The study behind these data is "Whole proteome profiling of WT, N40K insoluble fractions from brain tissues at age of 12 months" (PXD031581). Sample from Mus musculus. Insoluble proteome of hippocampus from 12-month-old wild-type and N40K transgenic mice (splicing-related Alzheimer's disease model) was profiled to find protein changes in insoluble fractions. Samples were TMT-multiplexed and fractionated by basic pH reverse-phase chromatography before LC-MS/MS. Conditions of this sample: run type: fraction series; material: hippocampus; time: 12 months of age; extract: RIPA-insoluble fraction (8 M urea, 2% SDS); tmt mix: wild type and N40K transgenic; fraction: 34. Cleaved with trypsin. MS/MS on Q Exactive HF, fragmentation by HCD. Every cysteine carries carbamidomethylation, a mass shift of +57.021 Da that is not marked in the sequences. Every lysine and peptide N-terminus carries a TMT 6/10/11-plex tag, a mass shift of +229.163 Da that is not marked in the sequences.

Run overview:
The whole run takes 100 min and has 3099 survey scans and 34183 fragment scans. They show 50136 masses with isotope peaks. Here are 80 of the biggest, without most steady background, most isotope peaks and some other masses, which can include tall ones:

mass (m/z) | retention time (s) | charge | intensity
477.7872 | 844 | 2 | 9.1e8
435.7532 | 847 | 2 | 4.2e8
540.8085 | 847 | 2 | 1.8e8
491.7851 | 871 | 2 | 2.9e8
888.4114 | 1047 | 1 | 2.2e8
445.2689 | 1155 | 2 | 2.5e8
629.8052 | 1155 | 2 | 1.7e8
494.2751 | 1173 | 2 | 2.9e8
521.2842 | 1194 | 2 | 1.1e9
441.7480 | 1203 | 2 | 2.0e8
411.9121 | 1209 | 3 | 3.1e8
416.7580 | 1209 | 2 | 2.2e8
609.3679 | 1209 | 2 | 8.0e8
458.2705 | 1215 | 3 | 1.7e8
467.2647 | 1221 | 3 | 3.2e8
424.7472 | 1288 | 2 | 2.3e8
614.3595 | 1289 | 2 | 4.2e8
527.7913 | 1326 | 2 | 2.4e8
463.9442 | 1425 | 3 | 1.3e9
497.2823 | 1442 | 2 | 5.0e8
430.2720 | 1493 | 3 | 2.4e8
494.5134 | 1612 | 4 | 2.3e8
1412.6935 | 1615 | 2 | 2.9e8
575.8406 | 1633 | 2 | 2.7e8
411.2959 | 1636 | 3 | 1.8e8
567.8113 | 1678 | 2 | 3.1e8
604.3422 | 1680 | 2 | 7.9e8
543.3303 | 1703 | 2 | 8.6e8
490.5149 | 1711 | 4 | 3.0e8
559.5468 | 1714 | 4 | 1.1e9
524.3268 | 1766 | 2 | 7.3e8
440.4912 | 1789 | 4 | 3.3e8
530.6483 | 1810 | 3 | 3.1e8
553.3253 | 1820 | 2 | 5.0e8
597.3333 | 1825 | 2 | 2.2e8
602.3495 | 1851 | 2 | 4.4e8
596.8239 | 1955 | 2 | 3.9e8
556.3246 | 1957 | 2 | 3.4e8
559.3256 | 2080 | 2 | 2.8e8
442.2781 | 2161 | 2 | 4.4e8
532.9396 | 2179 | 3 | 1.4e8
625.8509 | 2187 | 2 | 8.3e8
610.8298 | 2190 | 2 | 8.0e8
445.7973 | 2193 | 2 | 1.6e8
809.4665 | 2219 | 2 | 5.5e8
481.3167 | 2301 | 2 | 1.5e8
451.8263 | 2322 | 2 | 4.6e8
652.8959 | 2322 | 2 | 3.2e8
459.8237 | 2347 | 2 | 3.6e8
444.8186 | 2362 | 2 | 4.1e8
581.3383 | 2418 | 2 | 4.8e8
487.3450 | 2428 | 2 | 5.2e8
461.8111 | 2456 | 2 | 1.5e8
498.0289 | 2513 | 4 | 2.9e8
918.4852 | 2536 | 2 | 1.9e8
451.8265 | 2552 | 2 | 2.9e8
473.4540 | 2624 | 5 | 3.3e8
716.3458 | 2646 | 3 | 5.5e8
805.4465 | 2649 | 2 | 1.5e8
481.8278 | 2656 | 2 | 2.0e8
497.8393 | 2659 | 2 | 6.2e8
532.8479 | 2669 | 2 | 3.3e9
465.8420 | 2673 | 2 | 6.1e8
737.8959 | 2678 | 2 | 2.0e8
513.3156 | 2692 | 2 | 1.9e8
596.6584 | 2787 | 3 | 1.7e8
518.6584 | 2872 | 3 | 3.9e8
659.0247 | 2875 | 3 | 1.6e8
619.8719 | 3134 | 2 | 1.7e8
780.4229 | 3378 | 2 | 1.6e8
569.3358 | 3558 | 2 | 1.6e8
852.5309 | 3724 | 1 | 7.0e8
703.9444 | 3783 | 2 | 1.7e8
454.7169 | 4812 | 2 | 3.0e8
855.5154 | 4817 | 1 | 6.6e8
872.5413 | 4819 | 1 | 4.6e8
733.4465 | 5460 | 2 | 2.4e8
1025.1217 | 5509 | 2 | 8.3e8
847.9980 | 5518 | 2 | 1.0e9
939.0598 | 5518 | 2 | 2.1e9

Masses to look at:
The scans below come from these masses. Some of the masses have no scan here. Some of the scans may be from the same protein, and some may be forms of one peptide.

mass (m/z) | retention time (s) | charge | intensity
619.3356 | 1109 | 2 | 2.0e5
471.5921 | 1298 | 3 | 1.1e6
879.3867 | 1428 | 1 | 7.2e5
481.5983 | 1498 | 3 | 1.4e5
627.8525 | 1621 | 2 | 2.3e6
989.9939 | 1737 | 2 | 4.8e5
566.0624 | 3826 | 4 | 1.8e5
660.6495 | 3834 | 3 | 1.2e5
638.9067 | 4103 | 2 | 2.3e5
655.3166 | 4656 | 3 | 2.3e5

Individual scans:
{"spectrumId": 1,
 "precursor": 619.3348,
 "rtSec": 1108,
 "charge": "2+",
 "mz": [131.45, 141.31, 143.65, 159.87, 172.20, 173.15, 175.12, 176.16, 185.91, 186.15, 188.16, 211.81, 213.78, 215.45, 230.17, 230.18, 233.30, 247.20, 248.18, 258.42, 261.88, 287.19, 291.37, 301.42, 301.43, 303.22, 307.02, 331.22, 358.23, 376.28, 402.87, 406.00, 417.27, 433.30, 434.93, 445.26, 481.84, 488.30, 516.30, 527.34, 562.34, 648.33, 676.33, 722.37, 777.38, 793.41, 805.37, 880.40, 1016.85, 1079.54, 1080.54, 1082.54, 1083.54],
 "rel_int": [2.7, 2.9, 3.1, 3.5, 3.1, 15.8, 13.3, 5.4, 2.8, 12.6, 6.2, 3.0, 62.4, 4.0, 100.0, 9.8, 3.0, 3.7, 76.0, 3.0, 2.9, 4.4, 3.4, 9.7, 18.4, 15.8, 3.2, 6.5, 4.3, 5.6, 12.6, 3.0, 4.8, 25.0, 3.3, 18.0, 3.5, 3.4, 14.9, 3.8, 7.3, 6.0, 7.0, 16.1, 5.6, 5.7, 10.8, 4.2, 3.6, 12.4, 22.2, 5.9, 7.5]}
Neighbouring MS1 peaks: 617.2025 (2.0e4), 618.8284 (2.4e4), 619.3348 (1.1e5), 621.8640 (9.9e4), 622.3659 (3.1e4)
Plausible peptides:
- TNACEGK (confidence 0.99)
Protein: Neuroendocrine convertase 2 (Pcsk2, P21661)
Fragment matches: 376.28 = y1, 433.30 = y2, 562.34 = y3, 722.37 = y4, 793.41 = y5, 331.22 = b1, 445.26 = b2, 516.30 = b3, 676.33 = b4, 805.37 = b5, 303.22 = a1, 417.27 = a2, 488.30 = a3, 648.33 = a4, 777.38 = a5, 230.17 = cleaved tag

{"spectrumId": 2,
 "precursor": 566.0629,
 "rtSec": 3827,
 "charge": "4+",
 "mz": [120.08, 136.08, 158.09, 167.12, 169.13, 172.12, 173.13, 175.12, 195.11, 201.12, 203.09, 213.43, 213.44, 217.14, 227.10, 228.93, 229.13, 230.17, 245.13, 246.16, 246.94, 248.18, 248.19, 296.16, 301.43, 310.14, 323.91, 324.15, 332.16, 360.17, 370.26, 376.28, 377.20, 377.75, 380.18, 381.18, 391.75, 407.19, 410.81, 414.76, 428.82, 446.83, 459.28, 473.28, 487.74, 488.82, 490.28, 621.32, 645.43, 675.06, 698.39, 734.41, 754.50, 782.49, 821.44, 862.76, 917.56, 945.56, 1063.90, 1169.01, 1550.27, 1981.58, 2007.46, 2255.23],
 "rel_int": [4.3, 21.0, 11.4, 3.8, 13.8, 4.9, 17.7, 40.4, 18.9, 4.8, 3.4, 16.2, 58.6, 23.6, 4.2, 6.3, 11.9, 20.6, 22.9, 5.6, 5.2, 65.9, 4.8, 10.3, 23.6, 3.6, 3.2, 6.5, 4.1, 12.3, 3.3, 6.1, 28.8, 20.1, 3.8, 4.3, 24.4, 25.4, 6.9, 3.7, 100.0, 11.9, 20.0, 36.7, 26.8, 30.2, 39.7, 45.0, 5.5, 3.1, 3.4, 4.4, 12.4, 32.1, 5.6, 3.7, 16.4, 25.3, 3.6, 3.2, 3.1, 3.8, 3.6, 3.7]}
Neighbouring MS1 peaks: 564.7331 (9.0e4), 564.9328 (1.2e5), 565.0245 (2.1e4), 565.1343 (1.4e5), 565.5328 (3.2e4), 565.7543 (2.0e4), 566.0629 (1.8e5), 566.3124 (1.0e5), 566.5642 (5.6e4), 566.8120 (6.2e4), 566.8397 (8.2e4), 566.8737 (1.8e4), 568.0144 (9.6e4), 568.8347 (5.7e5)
Plausible peptides: no confident match

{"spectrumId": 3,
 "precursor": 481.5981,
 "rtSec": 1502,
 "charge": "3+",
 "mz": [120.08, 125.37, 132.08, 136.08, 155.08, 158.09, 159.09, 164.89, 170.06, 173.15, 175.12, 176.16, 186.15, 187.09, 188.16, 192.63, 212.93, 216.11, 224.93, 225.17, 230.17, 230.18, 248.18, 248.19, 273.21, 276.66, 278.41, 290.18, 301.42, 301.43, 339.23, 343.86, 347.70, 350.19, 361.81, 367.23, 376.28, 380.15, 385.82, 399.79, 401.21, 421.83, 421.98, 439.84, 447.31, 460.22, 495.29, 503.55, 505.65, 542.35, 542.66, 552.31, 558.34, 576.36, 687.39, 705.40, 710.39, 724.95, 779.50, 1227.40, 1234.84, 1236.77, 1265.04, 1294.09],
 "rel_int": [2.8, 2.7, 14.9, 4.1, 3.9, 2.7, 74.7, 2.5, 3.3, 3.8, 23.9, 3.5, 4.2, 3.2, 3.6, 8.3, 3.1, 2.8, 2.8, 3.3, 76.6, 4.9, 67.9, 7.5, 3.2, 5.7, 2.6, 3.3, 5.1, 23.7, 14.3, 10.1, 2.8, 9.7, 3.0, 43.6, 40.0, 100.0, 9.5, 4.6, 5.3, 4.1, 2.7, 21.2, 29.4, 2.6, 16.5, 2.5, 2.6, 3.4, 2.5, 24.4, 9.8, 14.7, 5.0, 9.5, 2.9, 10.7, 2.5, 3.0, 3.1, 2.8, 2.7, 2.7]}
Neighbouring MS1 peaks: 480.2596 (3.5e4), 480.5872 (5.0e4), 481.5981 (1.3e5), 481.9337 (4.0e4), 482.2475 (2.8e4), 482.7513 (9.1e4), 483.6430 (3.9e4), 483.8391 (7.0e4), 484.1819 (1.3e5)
Plausible peptides:
- HQGWEEAK (confidence 0.99)
Protein: High affinity cationic amino acid transporter 1 (Slc7a1, Q09143)
Fragment matches: 376.28 = y1, 447.31 = y2, 576.36 = y3, 705.40 = y4, 367.23 = b1, 495.29 = b2, 552.31 = b3, 276.66 = b3++, 558.34 = y3-H2O, 687.39 = y4-H2O, 339.23 = a1, 159.09 = imm W, 230.17 = cleaved tag

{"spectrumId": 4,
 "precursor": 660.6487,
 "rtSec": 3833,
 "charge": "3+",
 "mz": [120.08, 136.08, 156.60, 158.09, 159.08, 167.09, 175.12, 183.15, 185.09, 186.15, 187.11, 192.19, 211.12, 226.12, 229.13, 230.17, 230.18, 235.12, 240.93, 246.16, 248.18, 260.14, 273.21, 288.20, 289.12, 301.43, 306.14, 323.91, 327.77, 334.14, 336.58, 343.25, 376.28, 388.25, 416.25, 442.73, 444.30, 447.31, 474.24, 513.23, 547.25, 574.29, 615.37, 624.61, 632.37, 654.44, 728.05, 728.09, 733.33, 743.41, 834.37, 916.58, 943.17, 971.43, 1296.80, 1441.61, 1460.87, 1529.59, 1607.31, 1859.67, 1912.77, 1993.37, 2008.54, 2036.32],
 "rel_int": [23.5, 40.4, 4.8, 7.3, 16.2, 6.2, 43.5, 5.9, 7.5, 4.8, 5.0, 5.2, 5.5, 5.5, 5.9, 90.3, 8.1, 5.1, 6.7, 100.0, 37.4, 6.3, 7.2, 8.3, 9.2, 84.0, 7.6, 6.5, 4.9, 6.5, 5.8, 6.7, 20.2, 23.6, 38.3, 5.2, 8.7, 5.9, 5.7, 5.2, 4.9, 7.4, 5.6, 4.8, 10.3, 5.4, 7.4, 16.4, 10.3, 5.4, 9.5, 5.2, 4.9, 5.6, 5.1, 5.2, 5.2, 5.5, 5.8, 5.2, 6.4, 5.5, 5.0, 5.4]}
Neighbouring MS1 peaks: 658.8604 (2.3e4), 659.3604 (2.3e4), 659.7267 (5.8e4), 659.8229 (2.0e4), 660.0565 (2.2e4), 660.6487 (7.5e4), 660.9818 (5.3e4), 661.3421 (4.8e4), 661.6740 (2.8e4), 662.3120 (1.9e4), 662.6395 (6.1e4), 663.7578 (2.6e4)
Plausible peptides:
- WPFM(ox)TTHTWGEDAR (confidence 0.99)
Protein: Neuroendocrine convertase 2 (Pcsk2, P21661)
Fragment matches: 175.12 = y1, 246.16 = y2, 547.25 = y5, 733.33 = y6, 834.37 = y7, 971.43 = y8, 416.25 = b1, 158.09 = y1-NH3, 229.13 = y2-NH3, 743.41 = b4-CH4SO, 388.25 = a1, 632.37 = a3, 120.08 = imm F, 230.17 = cleaved tag

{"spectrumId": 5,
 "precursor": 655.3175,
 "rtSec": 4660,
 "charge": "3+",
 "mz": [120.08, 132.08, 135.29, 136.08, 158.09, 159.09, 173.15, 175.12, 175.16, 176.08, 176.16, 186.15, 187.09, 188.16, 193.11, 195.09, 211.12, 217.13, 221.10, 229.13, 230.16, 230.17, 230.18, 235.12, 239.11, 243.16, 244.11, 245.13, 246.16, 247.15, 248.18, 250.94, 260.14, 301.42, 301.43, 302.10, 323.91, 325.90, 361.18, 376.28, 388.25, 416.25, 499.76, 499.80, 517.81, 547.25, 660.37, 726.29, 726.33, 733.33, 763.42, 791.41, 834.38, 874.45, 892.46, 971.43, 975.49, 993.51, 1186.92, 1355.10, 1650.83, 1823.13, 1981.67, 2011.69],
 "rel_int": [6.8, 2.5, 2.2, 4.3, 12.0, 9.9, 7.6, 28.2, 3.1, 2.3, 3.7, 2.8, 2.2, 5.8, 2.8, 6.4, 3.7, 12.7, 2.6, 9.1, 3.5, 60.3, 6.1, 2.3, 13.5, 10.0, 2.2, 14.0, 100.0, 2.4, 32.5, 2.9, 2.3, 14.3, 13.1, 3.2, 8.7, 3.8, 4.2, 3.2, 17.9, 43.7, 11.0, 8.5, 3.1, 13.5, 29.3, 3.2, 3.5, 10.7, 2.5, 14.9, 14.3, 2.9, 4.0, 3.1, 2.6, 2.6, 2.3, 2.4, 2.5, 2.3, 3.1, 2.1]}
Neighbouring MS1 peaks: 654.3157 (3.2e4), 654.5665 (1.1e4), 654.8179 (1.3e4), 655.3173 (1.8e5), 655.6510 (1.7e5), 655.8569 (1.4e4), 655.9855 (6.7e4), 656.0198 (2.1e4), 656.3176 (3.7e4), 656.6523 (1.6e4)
Against scan 4, this peptide measures about 15.99 Da lighter. The peaks in common include scan 4's b1, y1, y2, y5, y6, y7 and y8.
Plausible peptides:
- WPFMTTHTWGEDAR (confidence 0.99)
Protein: Neuroendocrine convertase 2 (Pcsk2, P21661)
Fragment matches: 175.12 = y1, 246.16 = y2, 361.18 = y3, 547.25 = y5, 733.33 = y6, 834.38 = y7, 971.43 = y8, 726.33 = y12++, 416.25 = b1, 660.37 = b3, 791.41 = b4, 892.46 = b5, 993.51 = b6, 158.09 = y1-NH3, 229.13 = y2-NH3, 874.45 = b5-H2O, 975.49 = b6-H2O, 388.25 = a1, 763.42 = a4, 211.12 = TH-CO internal, 217.13 = PF-CO internal, 221.10 = TH-H2O internal, 239.11 = TH internal, 244.11 = WG internal, 245.13 = PF internal, 302.10 = GED internal, 120.08 = imm F, 159.09 = imm W, 230.17 = cleaved tag

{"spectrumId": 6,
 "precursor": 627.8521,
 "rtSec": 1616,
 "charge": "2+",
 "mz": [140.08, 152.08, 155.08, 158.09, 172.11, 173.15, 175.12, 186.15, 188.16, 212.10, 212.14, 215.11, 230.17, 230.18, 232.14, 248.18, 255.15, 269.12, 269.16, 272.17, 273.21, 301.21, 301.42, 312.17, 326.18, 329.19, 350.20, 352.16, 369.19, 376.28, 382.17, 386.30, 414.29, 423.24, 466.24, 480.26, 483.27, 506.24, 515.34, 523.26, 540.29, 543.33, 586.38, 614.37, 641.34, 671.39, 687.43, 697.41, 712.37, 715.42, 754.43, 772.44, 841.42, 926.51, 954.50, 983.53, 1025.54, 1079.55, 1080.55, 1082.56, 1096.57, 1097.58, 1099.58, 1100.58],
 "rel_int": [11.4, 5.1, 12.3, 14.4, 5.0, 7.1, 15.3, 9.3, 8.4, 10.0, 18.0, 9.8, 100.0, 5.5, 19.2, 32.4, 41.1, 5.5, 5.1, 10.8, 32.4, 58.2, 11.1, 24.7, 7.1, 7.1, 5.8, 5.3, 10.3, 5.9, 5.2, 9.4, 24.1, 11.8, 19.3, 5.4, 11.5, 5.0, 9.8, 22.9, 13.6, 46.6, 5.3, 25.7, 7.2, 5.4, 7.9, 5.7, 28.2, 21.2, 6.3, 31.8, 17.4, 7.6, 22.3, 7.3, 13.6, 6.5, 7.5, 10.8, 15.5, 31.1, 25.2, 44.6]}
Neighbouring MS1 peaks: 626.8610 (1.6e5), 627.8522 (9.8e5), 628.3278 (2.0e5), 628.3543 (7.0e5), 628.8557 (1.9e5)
Plausible peptides:
- ALEATGPGGPR (confidence 0.90)
Protein: Centrosomal protein of 131 kDa (Cep131, Q62036)
Fragment matches: 175.12 = y1, 272.17 = y2, 329.19 = y3, 483.27 = y5, 540.29 = y6, 641.34 = y7, 712.37 = y8, 841.42 = y9, 954.50 = y10, 301.21 = b1, 414.29 = b2, 543.33 = b3, 614.37 = b4, 715.42 = b5, 772.44 = b6, 926.51 = b8, 983.53 = b9, 158.09 = y1-NH3, 255.15 = y2-NH3, 312.17 = y3-NH3, 369.19 = y4-NH3, 466.24 = y5-NH3, 523.26 = y6-NH3, 697.41 = b5-H2O, 754.43 = b6-H2O, 273.21 = a1, 386.30 = a2, 515.34 = a3, 586.38 = a4, 687.43 = a5, 155.08 = GP internal, 212.10 = GPG internal, 269.12 = GPGG internal, 230.17 = cleaved tag

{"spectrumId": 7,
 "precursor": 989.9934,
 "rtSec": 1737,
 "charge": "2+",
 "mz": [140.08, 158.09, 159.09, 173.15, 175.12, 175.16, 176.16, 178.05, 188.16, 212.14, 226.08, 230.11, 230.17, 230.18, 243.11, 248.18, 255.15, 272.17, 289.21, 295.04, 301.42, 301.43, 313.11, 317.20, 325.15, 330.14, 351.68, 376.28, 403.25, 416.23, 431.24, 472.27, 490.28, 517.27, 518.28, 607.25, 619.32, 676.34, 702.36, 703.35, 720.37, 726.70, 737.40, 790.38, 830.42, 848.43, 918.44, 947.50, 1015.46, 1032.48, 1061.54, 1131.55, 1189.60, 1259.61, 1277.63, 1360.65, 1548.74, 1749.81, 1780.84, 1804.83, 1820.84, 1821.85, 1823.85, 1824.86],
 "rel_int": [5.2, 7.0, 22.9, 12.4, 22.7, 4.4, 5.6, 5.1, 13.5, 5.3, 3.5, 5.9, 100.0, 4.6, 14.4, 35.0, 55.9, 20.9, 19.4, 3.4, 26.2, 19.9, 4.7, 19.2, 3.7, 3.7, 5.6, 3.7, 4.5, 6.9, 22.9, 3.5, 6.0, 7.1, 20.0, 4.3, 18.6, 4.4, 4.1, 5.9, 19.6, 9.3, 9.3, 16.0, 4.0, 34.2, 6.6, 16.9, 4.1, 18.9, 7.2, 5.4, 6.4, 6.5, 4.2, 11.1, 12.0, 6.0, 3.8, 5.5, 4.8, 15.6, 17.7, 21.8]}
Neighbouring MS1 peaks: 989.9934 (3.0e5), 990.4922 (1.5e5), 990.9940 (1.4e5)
Plausible peptides:
- SNSTTQVNQSWTGSPR (confidence 0.99)
Protein: Centrosomal protein of 131 kDa (Cep131, Q62036)
Fragment matches: 175.12 = y1, 272.17 = y2, 416.23 = y4, 517.27 = y5, 703.35 = y6, 790.38 = y7, 918.44 = y8, 1032.48 = y9, 1131.55 = y10, 1259.61 = y11, 1360.65 = y12, 1548.74 = y14, 317.20 = b1, 431.24 = b2, 518.28 = b3, 619.32 = b4, 720.37 = b5, 848.43 = b6, 947.50 = b7, 1061.54 = b8, 1189.60 = b9, 158.09 = y1-NH3, 255.15 = y2-NH3, 1015.46 = y9-NH3, 702.36 = b5-H2O, 830.42 = b6-H2O, 289.21 = a1, 403.25 = a2, 490.28 = a3, 230.11 = TQ internal, 243.11 = NQ internal, 330.14 = NQS internal, 159.09 = imm W, 230.17 = cleaved tag

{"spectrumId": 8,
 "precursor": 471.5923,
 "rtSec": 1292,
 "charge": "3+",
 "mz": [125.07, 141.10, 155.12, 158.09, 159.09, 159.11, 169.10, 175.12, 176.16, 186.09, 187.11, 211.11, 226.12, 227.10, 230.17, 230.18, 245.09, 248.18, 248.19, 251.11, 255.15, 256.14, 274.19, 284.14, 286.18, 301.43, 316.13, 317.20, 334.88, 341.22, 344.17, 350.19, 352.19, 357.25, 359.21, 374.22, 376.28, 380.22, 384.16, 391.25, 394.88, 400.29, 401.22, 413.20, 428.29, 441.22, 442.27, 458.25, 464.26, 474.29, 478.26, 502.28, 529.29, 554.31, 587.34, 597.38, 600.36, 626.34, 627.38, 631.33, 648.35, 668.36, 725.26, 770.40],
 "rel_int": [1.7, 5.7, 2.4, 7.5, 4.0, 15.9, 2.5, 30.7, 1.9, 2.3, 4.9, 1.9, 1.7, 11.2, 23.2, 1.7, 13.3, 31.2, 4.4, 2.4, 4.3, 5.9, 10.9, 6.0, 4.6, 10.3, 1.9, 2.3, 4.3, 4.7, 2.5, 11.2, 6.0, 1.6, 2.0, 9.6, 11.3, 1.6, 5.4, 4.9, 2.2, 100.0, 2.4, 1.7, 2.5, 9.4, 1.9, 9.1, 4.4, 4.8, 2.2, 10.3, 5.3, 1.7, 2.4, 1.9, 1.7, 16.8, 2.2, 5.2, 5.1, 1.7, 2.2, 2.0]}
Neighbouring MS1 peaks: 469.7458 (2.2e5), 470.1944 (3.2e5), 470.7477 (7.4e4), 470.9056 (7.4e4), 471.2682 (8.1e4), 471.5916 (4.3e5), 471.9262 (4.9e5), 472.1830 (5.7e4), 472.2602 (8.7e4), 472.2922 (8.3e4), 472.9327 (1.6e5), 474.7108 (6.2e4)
Plausible peptides:
- SGQERPAPWR (confidence 0.99)
Protein: Centrosomal protein of 131 kDa (Cep131, Q62036)
Fragment matches: 175.12 = y1, 458.25 = y3, 529.29 = y4, 626.34 = y5, 317.20 = b1, 374.22 = b2, 502.28 = b3, 631.33 = b4, 478.26 = b7++, 158.09 = y1-NH3, 344.17 = y2-NH3, 441.22 = y3-NH3, 770.40 = b5-NH3, 474.29 = a3, 159.09 = imm W, 230.17 = cleaved tag

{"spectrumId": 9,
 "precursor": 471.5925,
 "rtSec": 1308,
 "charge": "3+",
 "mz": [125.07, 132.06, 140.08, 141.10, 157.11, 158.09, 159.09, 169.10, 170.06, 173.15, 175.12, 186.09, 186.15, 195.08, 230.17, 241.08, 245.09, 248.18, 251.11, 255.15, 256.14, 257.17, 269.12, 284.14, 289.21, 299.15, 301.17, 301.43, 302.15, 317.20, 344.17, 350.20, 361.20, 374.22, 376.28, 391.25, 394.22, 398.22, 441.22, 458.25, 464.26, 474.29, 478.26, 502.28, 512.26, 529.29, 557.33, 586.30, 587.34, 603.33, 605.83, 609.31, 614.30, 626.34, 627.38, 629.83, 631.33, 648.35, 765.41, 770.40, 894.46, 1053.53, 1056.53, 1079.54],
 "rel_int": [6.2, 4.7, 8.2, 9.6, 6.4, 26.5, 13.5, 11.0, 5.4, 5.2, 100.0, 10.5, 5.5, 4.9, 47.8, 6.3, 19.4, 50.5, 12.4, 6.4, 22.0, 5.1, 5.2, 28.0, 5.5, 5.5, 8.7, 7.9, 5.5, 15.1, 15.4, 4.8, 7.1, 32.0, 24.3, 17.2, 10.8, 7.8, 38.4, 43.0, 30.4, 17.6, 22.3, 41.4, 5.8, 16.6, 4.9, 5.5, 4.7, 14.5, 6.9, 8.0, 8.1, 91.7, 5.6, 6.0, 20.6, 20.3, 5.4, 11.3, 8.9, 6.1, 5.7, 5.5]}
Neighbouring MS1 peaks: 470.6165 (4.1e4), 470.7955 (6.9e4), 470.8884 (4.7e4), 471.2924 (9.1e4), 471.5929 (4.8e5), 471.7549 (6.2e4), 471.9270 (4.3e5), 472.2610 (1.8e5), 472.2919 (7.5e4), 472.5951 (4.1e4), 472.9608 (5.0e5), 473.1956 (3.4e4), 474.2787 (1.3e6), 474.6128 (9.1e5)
The same precursor as scan 8 and at about the same time. The peaks in common include scan 8's b2, b3, b4, b7++, y1, y3, y4 and y5.
Plausible peptides:
- SGQERPAPWR (confidence 0.99)
Protein: Centrosomal protein of 131 kDa (Cep131, Q62036)
Fragment matches: 175.12 = y1, 361.20 = y2, 458.25 = y3, 529.29 = y4, 626.34 = y5, 317.20 = b1, 374.22 = b2, 502.28 = b3, 631.33 = b4, 394.22 = b5++, 478.26 = b7++, 157.11 = y1-H2O, 158.09 = y1-NH3, 344.17 = y2-NH3, 441.22 = y3-NH3, 512.26 = y4-NH3, 609.31 = y5-NH3, 765.41 = y6-NH3, 894.46 = y7-NH3, 1079.54 = y9-NH3, 614.30 = b4-NH3, 770.40 = b5-NH3, 289.21 = a1, 474.29 = a3, 603.33 = a4, 141.10 = PA-CO internal, 169.10 = PA internal, 186.09 = GQ internal, 256.14 = PW-CO internal, 284.14 = PW internal, 159.09 = imm W, 230.17 = cleaved tag

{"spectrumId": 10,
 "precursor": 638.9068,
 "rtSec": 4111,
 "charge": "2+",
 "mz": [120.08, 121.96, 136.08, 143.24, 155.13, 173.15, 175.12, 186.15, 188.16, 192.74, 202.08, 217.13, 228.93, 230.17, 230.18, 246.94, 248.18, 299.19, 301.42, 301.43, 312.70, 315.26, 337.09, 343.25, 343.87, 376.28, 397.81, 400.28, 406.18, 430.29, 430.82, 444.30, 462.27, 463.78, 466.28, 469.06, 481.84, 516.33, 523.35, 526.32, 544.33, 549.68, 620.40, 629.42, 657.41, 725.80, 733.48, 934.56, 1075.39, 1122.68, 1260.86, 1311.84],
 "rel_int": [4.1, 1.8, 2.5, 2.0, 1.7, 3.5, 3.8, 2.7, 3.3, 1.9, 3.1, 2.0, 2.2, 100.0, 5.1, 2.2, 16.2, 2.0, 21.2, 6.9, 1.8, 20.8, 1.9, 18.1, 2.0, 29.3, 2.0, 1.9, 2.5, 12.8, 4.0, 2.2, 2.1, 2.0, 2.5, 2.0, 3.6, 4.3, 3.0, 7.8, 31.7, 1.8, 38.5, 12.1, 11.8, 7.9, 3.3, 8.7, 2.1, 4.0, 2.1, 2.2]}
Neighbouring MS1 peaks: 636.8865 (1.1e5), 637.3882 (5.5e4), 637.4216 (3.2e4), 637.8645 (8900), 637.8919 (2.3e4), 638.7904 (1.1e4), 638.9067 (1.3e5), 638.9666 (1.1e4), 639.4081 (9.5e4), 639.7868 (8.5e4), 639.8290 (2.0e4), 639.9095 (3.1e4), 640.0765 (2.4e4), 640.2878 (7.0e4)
Plausible peptides:
- ISNLPFK (confidence 0.99)
Protein: RNA-binding protein 12B-B (Rbm12b2, Q66JV4) (or a close relative)
Fragment matches: 376.28 = y1, 523.35 = y2, 620.40 = y3, 733.48 = y4, 934.56 = y6, 343.25 = b1, 430.29 = b2, 544.33 = b3, 657.41 = b4, 526.32 = b3-H2O, 315.26 = a1, 516.33 = a3, 629.42 = a4, 202.08 = SN internal, 120.08 = imm F, 230.17 = cleaved tag

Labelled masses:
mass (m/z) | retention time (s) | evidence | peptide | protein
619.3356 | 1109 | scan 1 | TNACEGK | Pcsk2
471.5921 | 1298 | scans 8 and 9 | SGQERPAPWR | Cep131
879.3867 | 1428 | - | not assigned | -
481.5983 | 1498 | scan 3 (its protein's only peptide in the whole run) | HQGWEEAK | Slc7a1 (rests on one peptide)
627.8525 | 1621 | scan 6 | ALEATGPGGPR | Cep131
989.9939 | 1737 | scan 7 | SNSTTQVNQSWTGSPR | Cep131
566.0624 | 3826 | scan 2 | not assigned | -
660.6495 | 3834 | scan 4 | WPFM(ox)TTHTWGEDAR | Pcsk2
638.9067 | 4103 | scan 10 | ISNLPFK | Rbm12b2 (or a close relative)
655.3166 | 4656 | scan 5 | WPFMTTHTWGEDAR | Pcsk2

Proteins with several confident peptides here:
- Scans 1, 4 and 5: 2 peptides of Neuroendocrine convertase 2 (Pcsk2, P21661). These scans cover residues 490-496 and 551-564 of its 637 residues.
- Scans 6, 7, 8 and 9: 3 peptides of Centrosomal protein of 131 kDa (Cep131, Q62036). These scans cover residues 58-68, 76-91 and 524-533 of its 1060 residues.